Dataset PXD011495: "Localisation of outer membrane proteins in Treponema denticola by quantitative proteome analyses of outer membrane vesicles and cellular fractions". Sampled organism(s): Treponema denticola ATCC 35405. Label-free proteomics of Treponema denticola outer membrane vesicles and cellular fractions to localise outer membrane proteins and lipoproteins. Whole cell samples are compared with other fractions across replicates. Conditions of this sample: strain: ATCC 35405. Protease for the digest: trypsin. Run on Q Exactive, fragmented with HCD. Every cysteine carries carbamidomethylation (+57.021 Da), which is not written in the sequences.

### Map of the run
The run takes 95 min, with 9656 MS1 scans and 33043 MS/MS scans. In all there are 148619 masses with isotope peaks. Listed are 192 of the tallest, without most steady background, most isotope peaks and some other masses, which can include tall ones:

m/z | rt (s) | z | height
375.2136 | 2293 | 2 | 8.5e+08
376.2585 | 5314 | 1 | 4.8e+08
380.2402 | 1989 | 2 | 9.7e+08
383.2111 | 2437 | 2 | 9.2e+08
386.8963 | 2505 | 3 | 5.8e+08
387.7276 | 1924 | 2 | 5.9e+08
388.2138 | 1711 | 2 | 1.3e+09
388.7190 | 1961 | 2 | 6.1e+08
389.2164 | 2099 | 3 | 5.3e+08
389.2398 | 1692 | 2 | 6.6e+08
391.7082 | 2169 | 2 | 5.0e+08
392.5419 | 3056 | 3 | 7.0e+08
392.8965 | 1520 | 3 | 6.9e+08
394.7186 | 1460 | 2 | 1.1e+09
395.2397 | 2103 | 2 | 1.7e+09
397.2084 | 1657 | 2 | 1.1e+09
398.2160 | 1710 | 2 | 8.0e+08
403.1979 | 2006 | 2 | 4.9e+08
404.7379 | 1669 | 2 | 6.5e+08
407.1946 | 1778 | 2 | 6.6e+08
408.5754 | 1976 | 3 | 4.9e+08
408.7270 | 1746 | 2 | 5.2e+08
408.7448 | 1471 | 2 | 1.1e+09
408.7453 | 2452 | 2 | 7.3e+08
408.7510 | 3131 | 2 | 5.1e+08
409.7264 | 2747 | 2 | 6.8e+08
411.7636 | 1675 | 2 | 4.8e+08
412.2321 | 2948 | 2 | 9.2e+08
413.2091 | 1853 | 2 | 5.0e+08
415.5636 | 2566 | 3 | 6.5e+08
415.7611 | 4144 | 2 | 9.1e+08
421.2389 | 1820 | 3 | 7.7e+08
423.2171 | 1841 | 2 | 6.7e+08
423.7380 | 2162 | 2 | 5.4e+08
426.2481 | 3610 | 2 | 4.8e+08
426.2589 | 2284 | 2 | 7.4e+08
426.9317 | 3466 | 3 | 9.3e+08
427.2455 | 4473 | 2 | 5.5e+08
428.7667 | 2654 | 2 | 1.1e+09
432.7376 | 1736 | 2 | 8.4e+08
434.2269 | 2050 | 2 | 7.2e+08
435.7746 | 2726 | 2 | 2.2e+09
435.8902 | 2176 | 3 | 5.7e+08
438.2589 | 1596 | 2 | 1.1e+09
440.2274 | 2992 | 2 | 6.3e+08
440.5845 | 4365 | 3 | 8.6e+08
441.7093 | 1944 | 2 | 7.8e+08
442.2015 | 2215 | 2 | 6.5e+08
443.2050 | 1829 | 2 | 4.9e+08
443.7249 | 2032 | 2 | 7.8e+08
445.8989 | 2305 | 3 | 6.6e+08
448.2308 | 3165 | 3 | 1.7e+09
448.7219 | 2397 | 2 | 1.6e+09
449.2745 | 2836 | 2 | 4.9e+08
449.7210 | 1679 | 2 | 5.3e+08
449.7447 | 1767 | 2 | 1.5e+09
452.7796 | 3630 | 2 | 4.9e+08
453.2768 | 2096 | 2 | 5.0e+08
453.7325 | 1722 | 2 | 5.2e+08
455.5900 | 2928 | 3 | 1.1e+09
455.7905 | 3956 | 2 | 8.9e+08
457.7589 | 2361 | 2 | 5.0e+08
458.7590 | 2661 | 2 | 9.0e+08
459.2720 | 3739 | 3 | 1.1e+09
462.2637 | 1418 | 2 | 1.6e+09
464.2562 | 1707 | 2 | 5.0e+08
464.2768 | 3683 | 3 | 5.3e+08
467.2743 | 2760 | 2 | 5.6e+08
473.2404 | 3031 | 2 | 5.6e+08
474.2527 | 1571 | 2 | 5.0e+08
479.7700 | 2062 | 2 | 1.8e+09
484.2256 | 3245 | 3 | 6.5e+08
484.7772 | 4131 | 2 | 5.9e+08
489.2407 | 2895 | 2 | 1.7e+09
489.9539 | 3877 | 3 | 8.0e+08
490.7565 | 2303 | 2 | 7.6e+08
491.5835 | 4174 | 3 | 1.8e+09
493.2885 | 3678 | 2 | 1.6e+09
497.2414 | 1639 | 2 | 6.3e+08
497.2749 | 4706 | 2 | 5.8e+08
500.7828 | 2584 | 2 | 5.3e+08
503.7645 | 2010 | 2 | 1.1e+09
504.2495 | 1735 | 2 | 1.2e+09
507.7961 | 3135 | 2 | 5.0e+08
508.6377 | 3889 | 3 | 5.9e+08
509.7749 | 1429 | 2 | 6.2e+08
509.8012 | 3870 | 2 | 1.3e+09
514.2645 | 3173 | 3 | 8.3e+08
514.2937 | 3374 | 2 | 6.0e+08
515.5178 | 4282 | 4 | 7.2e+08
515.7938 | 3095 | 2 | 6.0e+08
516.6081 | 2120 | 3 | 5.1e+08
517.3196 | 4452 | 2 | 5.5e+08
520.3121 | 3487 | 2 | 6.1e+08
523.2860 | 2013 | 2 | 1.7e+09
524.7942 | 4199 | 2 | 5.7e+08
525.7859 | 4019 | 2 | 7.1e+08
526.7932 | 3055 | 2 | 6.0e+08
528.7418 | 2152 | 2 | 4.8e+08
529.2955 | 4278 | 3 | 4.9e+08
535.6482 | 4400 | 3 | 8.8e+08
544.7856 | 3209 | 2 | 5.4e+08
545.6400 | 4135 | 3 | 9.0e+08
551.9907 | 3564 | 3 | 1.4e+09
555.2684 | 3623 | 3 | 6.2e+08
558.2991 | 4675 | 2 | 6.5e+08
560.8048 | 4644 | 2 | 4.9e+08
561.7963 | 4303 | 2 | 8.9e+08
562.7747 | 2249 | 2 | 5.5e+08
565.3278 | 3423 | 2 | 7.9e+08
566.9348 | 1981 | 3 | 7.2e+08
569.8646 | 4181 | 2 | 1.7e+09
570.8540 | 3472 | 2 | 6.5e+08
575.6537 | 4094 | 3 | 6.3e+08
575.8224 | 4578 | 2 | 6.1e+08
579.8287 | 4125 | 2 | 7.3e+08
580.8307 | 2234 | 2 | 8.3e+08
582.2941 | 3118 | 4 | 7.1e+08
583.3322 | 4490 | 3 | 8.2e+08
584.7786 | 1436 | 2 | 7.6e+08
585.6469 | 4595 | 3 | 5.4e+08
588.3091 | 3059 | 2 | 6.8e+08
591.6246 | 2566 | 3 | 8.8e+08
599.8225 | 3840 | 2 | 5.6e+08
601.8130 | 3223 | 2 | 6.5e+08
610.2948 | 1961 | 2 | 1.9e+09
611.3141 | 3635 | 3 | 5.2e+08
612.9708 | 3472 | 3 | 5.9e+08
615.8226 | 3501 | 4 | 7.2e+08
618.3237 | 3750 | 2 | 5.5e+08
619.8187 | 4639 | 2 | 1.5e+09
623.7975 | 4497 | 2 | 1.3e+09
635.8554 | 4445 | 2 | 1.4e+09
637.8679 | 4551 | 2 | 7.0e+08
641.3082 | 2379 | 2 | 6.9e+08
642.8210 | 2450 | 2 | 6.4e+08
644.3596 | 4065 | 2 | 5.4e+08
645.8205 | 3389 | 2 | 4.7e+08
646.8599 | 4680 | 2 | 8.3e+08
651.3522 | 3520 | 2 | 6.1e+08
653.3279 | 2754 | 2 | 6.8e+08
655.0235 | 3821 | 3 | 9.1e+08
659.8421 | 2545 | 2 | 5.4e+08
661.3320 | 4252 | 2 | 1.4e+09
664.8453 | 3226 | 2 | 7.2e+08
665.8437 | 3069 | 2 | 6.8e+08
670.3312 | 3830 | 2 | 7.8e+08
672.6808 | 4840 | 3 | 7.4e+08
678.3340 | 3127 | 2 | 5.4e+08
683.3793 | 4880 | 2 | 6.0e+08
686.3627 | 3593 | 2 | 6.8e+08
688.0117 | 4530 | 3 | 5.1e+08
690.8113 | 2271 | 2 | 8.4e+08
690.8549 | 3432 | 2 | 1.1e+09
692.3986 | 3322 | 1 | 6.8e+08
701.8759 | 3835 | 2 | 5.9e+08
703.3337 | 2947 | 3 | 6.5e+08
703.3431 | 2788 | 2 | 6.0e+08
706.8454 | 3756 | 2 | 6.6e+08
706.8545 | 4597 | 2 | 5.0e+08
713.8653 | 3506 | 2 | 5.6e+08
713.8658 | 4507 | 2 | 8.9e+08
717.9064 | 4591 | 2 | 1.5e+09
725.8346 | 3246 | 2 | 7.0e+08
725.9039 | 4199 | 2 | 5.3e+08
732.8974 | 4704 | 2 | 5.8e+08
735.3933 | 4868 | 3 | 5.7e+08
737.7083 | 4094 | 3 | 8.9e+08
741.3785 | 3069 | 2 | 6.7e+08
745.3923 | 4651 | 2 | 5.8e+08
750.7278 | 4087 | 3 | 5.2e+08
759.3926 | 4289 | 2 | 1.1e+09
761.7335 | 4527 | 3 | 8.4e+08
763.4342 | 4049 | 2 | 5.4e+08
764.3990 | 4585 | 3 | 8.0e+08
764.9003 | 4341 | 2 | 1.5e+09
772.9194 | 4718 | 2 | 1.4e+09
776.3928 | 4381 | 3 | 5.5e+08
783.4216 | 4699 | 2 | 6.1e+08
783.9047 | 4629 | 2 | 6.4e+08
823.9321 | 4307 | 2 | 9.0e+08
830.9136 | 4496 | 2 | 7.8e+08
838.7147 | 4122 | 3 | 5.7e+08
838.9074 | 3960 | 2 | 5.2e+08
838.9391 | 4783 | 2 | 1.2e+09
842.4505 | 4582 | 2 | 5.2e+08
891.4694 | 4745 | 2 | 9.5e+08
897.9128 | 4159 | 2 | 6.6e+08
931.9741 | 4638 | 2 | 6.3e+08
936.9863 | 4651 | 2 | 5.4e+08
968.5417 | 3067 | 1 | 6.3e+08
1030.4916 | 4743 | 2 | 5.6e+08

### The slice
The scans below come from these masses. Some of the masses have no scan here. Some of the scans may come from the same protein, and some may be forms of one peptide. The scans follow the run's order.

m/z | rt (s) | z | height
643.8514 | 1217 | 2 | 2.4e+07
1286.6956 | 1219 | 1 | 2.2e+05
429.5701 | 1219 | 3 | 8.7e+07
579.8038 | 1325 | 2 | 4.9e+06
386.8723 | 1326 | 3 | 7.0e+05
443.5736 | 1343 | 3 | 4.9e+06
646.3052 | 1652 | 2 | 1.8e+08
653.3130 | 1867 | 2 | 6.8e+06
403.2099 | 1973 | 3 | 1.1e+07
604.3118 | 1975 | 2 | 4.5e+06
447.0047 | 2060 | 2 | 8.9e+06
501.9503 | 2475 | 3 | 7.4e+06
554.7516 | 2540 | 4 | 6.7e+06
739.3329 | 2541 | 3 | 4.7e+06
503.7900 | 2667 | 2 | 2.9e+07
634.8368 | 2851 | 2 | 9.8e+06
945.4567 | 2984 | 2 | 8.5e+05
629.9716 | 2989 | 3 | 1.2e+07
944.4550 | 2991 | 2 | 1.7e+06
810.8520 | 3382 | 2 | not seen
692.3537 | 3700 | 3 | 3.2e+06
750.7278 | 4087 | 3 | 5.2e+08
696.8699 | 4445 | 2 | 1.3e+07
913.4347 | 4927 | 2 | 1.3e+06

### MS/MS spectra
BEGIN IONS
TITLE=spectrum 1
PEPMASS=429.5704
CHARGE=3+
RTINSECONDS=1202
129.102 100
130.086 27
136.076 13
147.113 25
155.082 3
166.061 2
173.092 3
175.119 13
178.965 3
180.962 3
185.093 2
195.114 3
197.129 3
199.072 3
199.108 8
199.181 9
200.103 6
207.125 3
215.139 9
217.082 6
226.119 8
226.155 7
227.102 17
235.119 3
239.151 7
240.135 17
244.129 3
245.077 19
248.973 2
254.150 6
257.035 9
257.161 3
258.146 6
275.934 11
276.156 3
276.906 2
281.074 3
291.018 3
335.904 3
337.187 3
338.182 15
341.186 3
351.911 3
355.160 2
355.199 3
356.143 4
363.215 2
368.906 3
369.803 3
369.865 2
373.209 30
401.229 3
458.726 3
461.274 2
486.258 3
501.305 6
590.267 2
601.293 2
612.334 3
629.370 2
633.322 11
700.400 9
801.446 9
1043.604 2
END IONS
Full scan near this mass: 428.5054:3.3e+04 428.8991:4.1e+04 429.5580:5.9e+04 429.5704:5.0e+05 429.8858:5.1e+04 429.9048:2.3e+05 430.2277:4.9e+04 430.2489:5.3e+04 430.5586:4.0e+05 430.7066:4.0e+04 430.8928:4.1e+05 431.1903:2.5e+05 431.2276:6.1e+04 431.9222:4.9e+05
Labelled peaks:
y1 +K: 147.11
y2 +E: 276.16
y3 +P: 373.21
y4 +K: 501.31
y5 +Q: 629.37
y6 +A: 700.40
y7 +T: 801.45
y7(2+): 401.23
b2 +KD: 244.13
b4 +EI: 486.26
y1-H2O: 129.10
y1-NH3: 130.09
y2-H2O: 258.15
y3-H2O: 355.20
y5-NH3: 612.33
b2-H2O: 226.12
b2-NH3: 227.10
b3-H2O: 355.16
b3-NH3: 356.14
b4-NH3(2+): 235.12
Candidates, best first:
- KDEITAQKPEK (0.99)

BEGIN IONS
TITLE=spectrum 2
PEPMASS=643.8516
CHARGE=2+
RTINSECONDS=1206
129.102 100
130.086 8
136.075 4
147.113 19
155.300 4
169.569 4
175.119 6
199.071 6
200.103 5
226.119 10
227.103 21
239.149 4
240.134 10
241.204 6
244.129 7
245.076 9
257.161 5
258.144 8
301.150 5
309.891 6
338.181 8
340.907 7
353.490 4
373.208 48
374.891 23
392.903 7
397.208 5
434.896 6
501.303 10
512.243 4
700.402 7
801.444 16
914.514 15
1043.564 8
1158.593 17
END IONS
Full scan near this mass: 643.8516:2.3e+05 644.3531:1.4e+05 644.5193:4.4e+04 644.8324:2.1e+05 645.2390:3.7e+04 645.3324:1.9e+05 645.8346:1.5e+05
The same neutral mass as scan 1, in a different charge state and at about the same time. The peaks in common include that scan's b2, y1, y3, y4, y6 and y7.
Labelled peaks:
y1 +K: 147.11
y3 +PE: 373.21
y4 +K: 501.30
y6 +AQ: 700.40
y7 +T: 801.44
y8 +I: 914.51
y9 +E: 1043.56
y10 +D: 1158.59
b2 +KD: 244.13
y1-H2O: 129.10
y1-NH3: 130.09
y2-H2O: 258.14
b2-H2O: 226.12
b2-NH3: 227.10
int(AQ): 200.10
int(DE): 245.08
int(QK): 257.16
int(TAQ): 301.15
Candidates, best first:
- KDEITAQKPEK (0.99)

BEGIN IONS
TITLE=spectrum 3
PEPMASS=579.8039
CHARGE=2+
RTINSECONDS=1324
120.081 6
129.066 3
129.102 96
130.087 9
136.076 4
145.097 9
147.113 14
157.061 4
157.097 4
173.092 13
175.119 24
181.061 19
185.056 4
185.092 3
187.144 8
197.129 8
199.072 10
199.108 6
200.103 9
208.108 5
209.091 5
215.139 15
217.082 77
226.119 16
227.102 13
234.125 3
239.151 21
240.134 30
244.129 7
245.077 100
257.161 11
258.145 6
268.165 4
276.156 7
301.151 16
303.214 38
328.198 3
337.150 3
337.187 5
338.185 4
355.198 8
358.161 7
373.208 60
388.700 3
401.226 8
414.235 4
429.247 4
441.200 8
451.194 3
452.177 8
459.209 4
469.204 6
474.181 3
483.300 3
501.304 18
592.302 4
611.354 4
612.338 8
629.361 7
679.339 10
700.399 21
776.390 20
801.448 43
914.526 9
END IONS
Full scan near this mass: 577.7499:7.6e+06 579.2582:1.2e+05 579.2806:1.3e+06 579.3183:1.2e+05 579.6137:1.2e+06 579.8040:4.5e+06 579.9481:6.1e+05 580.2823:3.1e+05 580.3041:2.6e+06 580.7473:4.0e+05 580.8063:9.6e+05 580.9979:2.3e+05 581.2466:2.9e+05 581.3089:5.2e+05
Relative to scan 2, this peptide measures about 128.10 Da lighter. Recurring here: that scan's y1, y3, y4, y6, y7 and y8.
Labelled peaks:
y1 +K: 147.11
y2 +E: 276.16
y3 +P: 373.21
y4 +K: 501.30
y5 +Q: 629.36
y6 +A: 700.40
y7 +T: 801.45
y7(2+): 401.23
y8 +I: 914.53
b2 +DE: 245.08
b3 +I: 358.16
b4 +T: 459.21
y1-H2O: 129.10
y1-NH3: 130.09
y2-H2O: 258.15
y3-H2O: 355.20
y5-H2O: 611.35
y5-NH3: 612.34
b4-H2O: 441.20
a2: 217.08
int(TA-CO): 145.10
int(TA): 173.09
int(IT-CO): 187.14
int(IT-H2O): 197.13
int(PE-CO): 199.11
int(AQ): 200.10
int(PE-H2O): 209.09
int(IT): 215.14
int(PE): 227.10
int(QK): 257.16
int(TAQ): 301.15
int(AQK): 328.20
int(ITAQ): 414.24
int(TAQK): 429.25
Candidates, best first:
- DEITAQKPEK (0.99)

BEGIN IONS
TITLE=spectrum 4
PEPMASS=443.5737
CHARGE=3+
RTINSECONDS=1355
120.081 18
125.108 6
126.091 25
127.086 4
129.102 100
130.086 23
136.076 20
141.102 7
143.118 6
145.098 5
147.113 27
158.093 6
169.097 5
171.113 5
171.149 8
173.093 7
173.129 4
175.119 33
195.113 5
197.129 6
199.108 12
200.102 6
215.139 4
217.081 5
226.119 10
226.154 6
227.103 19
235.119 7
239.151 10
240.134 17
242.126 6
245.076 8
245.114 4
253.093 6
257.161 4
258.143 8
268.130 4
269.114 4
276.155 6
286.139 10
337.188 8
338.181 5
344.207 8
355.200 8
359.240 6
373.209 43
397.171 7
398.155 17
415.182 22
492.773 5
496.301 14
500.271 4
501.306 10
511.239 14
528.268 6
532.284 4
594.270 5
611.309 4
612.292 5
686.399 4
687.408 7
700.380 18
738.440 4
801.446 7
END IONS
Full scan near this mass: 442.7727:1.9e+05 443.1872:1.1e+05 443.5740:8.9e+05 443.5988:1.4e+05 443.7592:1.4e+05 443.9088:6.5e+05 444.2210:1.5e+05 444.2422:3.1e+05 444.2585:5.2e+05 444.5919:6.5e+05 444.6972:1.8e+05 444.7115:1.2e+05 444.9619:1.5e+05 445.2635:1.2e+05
Against scan 1, the neutral mass is about 42.01 Da heavier. Recurring here: that scan's y1, y2, y3, y4 and y7. Shifted by that mass: that scan's b2 to 286.14, b4 to 528.27.
Labelled peaks:
y1 +K: 147.11
y2 +E: 276.16
y3 +P: 373.21
y4 +K: 501.31
y7 +TAQ: 801.45
b1 +(ac)-K: 171.11
b2 +D: 286.14
b3 +E: 415.18
b4 +I: 528.27
y1-H2O: 129.10
y1-NH3: 130.09
y3-H2O: 355.20
b2-H2O: 268.13
b2-NH3: 269.11
b3-H2O: 397.17
b3-NH3: 398.16
b4-NH3: 511.24
b5-H2O: 611.31
b5-NH3: 612.29
a1: 143.12
a2: 258.14
a4: 500.27
Candidates, best first:
- (ac)-KDEITAQKPEK (0.90)

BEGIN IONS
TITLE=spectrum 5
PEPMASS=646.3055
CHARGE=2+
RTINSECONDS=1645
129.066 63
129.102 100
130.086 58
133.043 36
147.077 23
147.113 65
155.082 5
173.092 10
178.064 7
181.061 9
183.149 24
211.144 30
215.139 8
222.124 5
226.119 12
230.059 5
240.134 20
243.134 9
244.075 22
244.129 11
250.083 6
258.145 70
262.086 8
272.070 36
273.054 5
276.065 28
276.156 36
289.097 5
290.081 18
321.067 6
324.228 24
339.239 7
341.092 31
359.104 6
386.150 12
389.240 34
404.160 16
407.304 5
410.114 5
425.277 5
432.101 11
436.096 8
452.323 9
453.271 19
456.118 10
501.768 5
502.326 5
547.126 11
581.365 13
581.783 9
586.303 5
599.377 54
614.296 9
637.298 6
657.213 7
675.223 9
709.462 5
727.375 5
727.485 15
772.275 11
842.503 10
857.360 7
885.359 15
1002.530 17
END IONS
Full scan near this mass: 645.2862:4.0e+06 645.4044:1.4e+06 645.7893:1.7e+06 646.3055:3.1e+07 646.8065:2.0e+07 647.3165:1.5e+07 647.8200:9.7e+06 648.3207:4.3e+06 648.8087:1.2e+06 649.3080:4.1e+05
Labelled peaks:
y1 +K: 147.11
y2 +E: 276.16
y3 +L: 389.24
y4 +L: 502.33
y5 +P: 599.38
y7 +DK: 842.50
y8 +C: 1002.53
y8(2+): 501.77
y9(2+) +C: 581.78
b2 +EC: 290.08
y1-H2O: 129.10
y1-NH3: 130.09
y2-H2O: 258.15
y5-H2O: 581.37
y6-H2O: 709.46
b2-H2O: 272.07
b3-H2O: 432.10
b4-H2O: 547.13
b5-H2O: 675.22
b6-H2O: 772.28
b7-H2O: 885.36
a2: 262.09
parent-H2O(2+): 637.30
int(PL-CO): 183.15
int(PL): 211.14
int(LE-CO): 215.14
int(LE): 243.13
int(DK): 244.13
int(CD): 276.07
int(CC): 321.07
int(PLL): 324.23
int(KPL): 339.24
int(CDK): 404.16
int(CCD): 436.10
int(KPLL): 452.32
int(PLLE): 453.27
immonium C(cam): 133.04
Candidates, best first:
- ECCDKPLLEK (0.50)
- ECCDKPILEK (0.50)
Leucine and isoleucine cannot be told apart here.

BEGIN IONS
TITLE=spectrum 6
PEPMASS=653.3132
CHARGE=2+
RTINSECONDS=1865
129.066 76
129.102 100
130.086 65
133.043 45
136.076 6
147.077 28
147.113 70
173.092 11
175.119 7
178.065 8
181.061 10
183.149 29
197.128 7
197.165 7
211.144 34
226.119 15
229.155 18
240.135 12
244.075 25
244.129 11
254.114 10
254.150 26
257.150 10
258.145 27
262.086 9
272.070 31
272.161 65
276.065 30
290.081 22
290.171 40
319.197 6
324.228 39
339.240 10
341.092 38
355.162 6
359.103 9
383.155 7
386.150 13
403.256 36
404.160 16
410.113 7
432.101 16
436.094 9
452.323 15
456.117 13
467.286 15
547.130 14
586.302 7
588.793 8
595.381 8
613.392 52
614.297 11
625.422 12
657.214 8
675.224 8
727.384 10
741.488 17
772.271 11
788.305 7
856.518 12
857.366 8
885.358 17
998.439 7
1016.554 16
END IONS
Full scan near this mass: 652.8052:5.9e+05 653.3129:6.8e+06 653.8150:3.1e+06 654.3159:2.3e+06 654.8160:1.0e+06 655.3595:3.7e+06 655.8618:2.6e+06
Labelled peaks:
y1 +K: 147.11
y2 +E(me): 290.17
y3 +L: 403.26
y5 +PL: 613.39
y6 +K: 741.49
y7 +D: 856.52
y8 +C: 1016.55
y9(2+) +C: 588.79
b2 +EC: 290.08
y1-H2O: 129.10
y1-NH3: 130.09
y2-H2O: 272.16
y5-H2O: 595.38
b2-H2O: 272.07
b3-H2O: 432.10
b4-H2O: 547.13
b5-H2O: 675.22
b6-H2O: 772.27
b7-H2O: 885.36
b8-H2O: 998.44
a2: 262.09
int(PLL): 324.23
int(KPL): 339.24
int(CDK): 404.16
int(CCD): 436.09
int(KPLL): 452.32
int(PLLE(me)): 467.29
immonium C(cam): 133.04
Candidates, best first:
- ECCDKPLLE(me)K (0.45)
- ECCDKPILE(me)K (0.45)
Leucine and isoleucine cannot be told apart here.

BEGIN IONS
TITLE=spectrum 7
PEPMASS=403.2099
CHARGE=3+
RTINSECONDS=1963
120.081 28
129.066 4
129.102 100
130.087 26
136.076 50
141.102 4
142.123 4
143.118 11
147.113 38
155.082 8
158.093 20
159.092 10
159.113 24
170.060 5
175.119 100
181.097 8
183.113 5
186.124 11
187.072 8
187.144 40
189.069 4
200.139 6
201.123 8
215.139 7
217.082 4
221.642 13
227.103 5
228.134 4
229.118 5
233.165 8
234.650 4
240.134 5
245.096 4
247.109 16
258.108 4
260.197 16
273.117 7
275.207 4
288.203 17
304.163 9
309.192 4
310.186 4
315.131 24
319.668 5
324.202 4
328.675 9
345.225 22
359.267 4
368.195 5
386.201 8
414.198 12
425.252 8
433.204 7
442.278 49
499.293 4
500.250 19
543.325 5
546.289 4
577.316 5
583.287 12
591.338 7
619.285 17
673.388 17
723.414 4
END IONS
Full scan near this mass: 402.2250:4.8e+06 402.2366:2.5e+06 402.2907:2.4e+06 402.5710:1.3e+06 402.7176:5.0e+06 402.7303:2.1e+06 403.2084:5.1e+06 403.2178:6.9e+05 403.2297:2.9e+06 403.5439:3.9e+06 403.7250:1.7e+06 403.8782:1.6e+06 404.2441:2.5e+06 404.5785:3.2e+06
Labelled peaks:
y1 +R: 175.12
y2 +L: 288.20
y3 +G: 345.23
y4 +P: 442.28
y4(2+): 221.64
y5 +T: 543.33
y1-NH3: 158.09
y4-NH3: 425.25
y7-CH4SO: 723.41
b4-H2O: 500.25
immonium Y: 136.08
Candidates, best first:
- EYKPM(ox)TPGLR (0.90)

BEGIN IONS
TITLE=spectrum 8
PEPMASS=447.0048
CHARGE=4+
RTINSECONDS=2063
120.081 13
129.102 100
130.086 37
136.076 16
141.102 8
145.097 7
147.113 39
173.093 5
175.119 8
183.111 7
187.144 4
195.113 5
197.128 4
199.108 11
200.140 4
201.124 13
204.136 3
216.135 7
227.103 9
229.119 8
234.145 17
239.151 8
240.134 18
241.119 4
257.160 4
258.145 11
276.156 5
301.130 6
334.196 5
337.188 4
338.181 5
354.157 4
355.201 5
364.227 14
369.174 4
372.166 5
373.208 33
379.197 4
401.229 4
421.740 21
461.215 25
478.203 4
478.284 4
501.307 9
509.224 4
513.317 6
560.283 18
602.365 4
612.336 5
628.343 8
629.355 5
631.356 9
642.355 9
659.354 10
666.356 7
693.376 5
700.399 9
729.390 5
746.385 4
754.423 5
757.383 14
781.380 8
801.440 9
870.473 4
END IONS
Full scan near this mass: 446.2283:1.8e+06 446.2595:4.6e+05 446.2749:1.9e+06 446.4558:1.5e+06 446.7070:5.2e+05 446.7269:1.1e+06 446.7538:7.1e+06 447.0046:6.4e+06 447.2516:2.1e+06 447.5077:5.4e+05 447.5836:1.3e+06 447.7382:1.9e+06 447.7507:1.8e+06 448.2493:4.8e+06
Labelled peaks:
y1 +K: 147.11
y2 +E: 276.16
y3 +P: 373.21
y4 +K: 501.31
y5 +Q: 629.36
y6 +A: 700.40
y7 +T: 801.44
y7(2+): 401.23
b2 +ID: 229.12
b7: 870.47
b11(2+): 642.36
y1-H2O: 129.10
y1-NH3: 130.09
y2-H2O: 258.15
y3-H2O: 355.20
y5-NH3: 612.34
a2: 201.12
int(DLRK): 513.32
Candidates, best first:
- IDLRKDEITAQKPEK via the M+1 peak (0.99)

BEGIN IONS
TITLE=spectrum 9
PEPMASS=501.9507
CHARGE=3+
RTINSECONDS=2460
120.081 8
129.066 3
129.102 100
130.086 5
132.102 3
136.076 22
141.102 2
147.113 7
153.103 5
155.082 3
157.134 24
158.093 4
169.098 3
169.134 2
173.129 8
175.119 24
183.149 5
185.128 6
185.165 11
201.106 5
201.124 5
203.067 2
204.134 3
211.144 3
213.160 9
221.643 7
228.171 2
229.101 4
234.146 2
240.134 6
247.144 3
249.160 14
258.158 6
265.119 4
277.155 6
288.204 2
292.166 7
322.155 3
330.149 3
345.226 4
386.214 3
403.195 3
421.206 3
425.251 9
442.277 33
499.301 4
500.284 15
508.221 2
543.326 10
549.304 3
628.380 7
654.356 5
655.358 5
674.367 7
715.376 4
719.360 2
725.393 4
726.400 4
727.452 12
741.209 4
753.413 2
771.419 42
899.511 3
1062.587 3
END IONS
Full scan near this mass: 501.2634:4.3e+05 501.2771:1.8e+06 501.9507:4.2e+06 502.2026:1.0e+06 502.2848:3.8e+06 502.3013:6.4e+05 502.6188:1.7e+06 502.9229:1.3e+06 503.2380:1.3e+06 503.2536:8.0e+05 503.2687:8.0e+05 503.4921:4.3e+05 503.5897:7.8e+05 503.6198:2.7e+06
Relative to scan 7, the neutral mass is about 296.22 Da heavier. Shared peaks include that scan's y1, y2, y3, y4, y4(2+) and y5.
Labelled peaks:
y1 +R: 175.12
y2 +L: 288.20
y3 +G: 345.23
y4 +P: 442.28
y4(2+): 221.64
y5 +T: 543.33
y6 +M: 674.37
y7 +P: 771.42
y7(2+): 386.21
y8 +K: 899.51
y9 +Y: 1062.59
b2 +AL: 185.13
y1-NH3: 158.09
y4-NH3: 425.25
y7-H2O: 753.41
a2: 157.13
int(PMT): 330.15
int(KEY): 421.21
int(KEYK): 549.30
immonium Y: 136.08
Candidates, best first:
- ALKEYKPMTPGLR (0.99)

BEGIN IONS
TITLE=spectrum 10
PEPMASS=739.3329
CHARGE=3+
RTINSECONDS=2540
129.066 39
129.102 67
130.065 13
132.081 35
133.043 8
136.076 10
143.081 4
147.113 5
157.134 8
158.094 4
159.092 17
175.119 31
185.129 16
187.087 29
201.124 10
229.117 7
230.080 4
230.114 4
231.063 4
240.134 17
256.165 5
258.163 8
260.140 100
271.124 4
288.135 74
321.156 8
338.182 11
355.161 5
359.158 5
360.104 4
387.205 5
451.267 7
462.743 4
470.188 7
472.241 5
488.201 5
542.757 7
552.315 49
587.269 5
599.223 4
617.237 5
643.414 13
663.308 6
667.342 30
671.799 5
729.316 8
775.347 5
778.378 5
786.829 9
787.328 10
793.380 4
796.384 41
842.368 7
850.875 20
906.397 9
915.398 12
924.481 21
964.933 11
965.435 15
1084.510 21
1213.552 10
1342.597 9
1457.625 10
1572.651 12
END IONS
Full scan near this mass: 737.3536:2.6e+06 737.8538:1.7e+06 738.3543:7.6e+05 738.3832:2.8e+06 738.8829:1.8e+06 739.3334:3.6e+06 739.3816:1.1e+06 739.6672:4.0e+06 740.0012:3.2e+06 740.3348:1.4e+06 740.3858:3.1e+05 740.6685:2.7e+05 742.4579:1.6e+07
Labelled peaks:
y1 +R: 175.12
y2 +Y: 338.18
y3 +L: 451.27
y4 +T: 552.32
y5 +D: 667.34
y6 +E: 796.38
y7 +K: 924.48
y7(2+): 462.74
y8 +C: 1084.51
y8(2+): 542.76
y9 +E: 1213.55
y10 +E: 1342.60
y10(2+): 671.80
y11 +D: 1457.63
y11(2+): 729.32
y12 +D: 1572.65
y12(2+): 786.83
y13(2+) +K: 850.88
y14(2+) +E: 915.40
y15(2+) +V: 964.93
b2 +TW: 288.14
b3 +V: 387.21
y1-NH3: 158.09
y2-NH3: 321.16
y6-H2O: 778.38
y13-NH3(2+): 842.37
y14-H2O(2+): 906.40
a2: 260.14
int(VE-CO): 201.12
int(VE): 229.12
int(DD): 231.06
int(KDD): 359.16
int(DDE): 360.10
int(VEKD): 472.24
int(EKDD): 488.20
immonium C(cam): 133.04
immonium Y: 136.08
immonium W: 159.09
y12(2+)+i: 787.33
y15(2+)+i: 965.44
Candidates, best first:
- TWVEKDDEECKEDTLYR (0.99)

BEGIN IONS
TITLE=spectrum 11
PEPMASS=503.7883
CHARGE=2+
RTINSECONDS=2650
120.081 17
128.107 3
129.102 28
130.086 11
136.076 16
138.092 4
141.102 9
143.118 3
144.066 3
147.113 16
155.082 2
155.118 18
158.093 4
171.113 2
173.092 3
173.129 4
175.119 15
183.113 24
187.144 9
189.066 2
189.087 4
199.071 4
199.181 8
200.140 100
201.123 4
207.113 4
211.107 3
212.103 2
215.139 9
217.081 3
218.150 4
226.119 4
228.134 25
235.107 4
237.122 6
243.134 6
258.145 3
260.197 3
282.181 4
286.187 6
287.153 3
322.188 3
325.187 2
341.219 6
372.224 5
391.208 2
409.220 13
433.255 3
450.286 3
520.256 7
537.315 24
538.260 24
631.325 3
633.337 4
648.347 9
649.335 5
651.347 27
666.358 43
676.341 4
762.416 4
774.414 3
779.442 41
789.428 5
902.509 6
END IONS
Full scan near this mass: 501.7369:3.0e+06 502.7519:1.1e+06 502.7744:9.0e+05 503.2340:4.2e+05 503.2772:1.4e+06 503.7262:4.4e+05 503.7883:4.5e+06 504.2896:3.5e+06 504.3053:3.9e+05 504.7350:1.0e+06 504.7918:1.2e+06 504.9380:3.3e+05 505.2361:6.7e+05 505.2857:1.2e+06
Labelled peaks:
y1 +K: 147.11
y3 +FR: 450.29
y4 +S: 537.32
y5 +E: 666.36
y6 +I: 779.44
b2 +NL: 228.13
b3 +I: 341.22
y1-H2O: 129.10
y1-NH3: 130.09
y2-NH3: 286.19
y3-NH3: 433.26
y5-H2O: 648.35
y5-NH3: 649.34
y6-NH3: 762.42
b2-NH3: 211.11
a2: 200.14
int(ES-CO): 189.09
int(ES-H2O): 199.07
int(SF-CO): 207.11
int(IE-CO): 215.14
int(ES): 217.08
int(SF): 235.11
int(IE): 243.13
int(SFR): 391.21
int(ESFR): 520.26
immonium F: 120.08
Candidates, best first:
- NLIESFRK (0.99)

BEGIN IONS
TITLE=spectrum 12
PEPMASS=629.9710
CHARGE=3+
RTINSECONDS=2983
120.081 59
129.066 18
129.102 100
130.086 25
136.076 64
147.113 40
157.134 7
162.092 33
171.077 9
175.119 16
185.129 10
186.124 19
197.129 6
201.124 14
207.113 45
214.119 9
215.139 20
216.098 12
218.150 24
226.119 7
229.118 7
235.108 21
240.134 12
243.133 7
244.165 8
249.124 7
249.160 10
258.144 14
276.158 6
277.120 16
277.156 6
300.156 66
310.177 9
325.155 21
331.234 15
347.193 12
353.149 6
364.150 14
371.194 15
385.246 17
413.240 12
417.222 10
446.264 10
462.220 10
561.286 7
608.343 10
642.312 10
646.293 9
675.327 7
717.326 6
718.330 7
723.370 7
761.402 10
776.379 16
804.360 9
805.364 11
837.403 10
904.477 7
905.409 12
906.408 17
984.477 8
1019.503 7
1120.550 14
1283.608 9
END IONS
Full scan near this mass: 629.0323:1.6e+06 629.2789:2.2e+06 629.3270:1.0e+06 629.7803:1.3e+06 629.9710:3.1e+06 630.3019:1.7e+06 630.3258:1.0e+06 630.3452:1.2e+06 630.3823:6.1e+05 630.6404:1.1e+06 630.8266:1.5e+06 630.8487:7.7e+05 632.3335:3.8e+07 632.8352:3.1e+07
Labelled peaks:
y1 +K: 147.11
y2 +E: 276.16
y3 +A: 347.19
y4 +D: 462.22
y5 +V: 561.29
y6 +N: 675.33
y7 +T: 776.38
y8 +K: 904.48
y9 +D: 1019.50
y10 +T: 1120.55
y11 +Y: 1283.61
y11(2+): 642.31
b2 +GA: 129.07
b3 +S: 216.10
y1-H2O: 129.10
y1-NH3: 130.09
y2-H2O: 258.14
int(SFE): 364.15
immonium F: 120.08
immonium Y: 136.08
Candidates, best first:
- GASFEIYTDKTNVDAEK (0.99)

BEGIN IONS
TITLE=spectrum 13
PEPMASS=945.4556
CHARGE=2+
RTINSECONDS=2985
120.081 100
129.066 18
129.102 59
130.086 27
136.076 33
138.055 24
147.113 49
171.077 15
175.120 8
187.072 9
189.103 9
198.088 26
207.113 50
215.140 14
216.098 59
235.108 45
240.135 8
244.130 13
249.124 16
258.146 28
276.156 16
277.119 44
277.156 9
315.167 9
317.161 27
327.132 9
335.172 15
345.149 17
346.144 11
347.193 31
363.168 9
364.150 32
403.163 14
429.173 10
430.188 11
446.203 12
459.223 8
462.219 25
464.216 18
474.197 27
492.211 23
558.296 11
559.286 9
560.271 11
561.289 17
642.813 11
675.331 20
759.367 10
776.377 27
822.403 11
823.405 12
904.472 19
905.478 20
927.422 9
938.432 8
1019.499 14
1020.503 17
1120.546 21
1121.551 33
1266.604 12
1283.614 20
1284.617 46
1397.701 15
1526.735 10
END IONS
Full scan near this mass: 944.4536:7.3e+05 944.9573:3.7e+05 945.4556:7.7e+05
Labelled peaks:
y1 +K: 147.11
y2 +E: 276.16
y3 +A: 347.19
y4 +D: 462.22
y5 +V: 561.29
y6 +N: 675.33
y7 +T: 776.38
y8 +K: 904.47
y9 +D: 1019.50
y10 +T: 1120.55
y11 +Y: 1283.61
b2 +GA: 129.07
b3 +S: 216.10
b4 +F: 363.17
b5 +E: 492.21
y1-H2O: 129.10
y1-NH3: 130.09
y2-H2O: 258.15
b3-H2O: 198.09
b5-H2O: 474.20
a4: 335.17
a5: 464.22
int(DA): 187.07
int(SF-CO): 207.11
int(SF): 235.11
int(DK): 244.13
int(FE-CO): 249.12
int(FE): 277.12
int(IY): 277.16
int(TNV): 315.17
int(SFE): 364.15
int(DKTN): 459.22
immonium F: 120.08
immonium Y: 136.08
y8+i: 905.48
y9+i: 1020.50
y10+i: 1121.55
y11+i: 1284.62
Candidates, best first:
- GASFEIYTDKTNVDAEK via the M+2 peak (0.99)

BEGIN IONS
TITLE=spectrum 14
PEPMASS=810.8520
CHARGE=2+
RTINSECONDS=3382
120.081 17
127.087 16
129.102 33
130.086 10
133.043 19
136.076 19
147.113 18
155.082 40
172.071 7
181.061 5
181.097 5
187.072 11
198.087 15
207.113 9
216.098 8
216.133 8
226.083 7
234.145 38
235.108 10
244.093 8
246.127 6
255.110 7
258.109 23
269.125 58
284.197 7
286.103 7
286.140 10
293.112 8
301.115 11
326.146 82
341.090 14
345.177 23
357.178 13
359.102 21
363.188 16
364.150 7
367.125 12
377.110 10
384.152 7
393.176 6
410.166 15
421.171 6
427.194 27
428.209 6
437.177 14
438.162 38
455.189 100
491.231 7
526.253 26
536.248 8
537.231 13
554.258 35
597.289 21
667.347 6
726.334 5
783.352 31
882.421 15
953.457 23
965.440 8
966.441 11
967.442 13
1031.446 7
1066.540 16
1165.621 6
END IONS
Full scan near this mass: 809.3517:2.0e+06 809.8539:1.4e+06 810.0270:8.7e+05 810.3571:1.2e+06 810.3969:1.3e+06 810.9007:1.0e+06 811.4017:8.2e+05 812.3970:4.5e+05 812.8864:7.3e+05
Labelled peaks: nothing assigned
Candidates, best first: unidentified

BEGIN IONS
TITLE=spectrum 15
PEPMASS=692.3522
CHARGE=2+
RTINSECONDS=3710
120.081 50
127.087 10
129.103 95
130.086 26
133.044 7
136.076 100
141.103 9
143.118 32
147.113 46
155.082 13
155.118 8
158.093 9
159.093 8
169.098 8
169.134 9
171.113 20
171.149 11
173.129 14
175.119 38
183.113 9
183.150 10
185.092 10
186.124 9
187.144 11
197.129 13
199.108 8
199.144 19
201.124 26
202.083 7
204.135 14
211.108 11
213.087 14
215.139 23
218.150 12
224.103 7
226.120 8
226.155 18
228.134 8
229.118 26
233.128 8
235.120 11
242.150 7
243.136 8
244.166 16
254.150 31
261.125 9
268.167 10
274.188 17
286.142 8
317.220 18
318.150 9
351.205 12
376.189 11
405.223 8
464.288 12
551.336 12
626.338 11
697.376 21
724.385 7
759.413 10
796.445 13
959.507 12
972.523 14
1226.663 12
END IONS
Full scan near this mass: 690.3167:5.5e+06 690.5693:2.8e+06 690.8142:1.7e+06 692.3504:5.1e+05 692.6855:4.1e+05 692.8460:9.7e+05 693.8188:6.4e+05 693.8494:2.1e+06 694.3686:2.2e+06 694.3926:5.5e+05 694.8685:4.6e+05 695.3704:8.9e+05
Labelled peaks: nothing assigned
Candidates, best first: not identified

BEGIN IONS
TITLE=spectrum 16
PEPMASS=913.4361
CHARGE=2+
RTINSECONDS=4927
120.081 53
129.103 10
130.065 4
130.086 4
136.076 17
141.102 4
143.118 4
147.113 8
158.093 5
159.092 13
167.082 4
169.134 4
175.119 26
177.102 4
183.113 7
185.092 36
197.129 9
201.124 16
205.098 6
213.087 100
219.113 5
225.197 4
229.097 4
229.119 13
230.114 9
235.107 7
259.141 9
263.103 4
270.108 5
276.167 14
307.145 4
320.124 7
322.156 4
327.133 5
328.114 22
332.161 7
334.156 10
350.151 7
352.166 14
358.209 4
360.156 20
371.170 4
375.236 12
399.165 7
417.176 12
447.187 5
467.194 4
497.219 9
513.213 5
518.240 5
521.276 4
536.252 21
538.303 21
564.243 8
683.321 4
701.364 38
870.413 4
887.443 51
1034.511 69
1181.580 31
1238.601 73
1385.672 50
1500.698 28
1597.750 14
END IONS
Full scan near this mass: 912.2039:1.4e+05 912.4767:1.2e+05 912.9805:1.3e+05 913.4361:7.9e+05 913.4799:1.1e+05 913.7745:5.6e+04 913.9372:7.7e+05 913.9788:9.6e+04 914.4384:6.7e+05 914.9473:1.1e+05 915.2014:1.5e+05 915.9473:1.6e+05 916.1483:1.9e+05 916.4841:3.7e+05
Labelled peaks:
y1 +R: 175.12
y2 +T: 276.17
y3 +V: 375.24
y4 +Y: 538.30
y5 +Y: 701.36
y6 +W: 887.44
y7 +F: 1034.51
y8 +F: 1181.58
y9 +G: 1238.60
y10 +F: 1385.67
y11 +D: 1500.70
y12 +P: 1597.75
b2 +ID: 229.12
y1-NH3: 158.09
y2-NH3: 259.14
y3-NH3: 358.21
y4-NH3: 521.28
y6-NH3: 870.41
a2: 201.12
int(FG-CO): 177.10
int(DP-CO): 185.09
int(FG): 205.10
int(DP): 213.09
int(DF-CO): 235.11
int(DF): 263.10
int(DFG): 320.12
int(WY-CO): 322.16
int(YY): 327.13
int(DPD): 328.11
int(FW): 334.16
int(WY): 350.15
int(FGF): 352.17
int(PDF): 360.16
int(PDFG): 417.18
int(DFGF): 467.19
int(FWY): 497.22
int(WYY): 513.21
int(PDFGF): 564.24
immonium F: 120.08
immonium Y: 136.08
immonium W: 159.09
Candidates, best first:
- IDPDFGFFWYYVTR (0.99)

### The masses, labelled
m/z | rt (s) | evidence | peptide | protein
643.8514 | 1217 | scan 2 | KDEITAQKPEK | rplB
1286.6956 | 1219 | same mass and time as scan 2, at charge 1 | KDEITAQKPEK | rplB
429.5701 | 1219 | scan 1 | KDEITAQKPEK | rplB
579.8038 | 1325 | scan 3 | DEITAQKPEK | rplB
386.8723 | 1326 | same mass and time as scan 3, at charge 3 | DEITAQKPEK | rplB
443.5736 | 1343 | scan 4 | (ac)-KDEITAQKPEK | rplB
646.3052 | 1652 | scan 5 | ECCDKPLLEK (I or L uncertain) | -
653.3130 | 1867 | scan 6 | ECCDKPLLE(me)K (I or L uncertain) | -
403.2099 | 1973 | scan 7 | EYKPM(ox)TPGLR | rplB
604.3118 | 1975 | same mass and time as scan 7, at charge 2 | EYKPM(ox)TPGLR | rplB
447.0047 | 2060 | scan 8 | IDLRKDEITAQKPEK via the M+1 peak | rplB
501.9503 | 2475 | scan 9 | ALKEYKPMTPGLR | rplB
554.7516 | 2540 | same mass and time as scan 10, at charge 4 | TWVEKDDEECKEDTLYR | Uncharacterized protein (Q73RR3)
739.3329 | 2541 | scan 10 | TWVEKDDEECKEDTLYR | Uncharacterized protein (Q73RR3)
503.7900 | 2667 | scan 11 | NLIESFRK | Uncharacterized protein (Q73RR3)
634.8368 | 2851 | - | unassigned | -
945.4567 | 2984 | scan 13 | GASFEIYTDKTNVDAEK via the M+2 peak | Uncharacterized protein (Q73RR3)
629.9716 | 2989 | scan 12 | GASFEIYTDKTNVDAEK | Uncharacterized protein (Q73RR3)
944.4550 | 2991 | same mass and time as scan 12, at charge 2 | GASFEIYTDKTNVDAEK | Uncharacterized protein (Q73RR3)
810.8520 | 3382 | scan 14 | unassigned | -
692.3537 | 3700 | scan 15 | unassigned | -
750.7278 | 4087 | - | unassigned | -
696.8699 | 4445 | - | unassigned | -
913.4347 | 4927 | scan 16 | IDPDFGFFWYYVTR | Uncharacterized protein (Q73RR3)

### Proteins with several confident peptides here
- Scans 1, 2, 3, 4, 7, 8 and 9: 5 peptides of Large ribosomal subunit protein uL2 (rplB, Q73PM9). These scans cover residues 2-14 and 17-31 of its 276 residues.
- Scans 10, 11, 12, 13 and 16: 4 peptides of Uncharacterized protein (TDE_0022, Q73RR3). These scans cover residues 49-73, 82-98 and 150-163 of its 189 residues.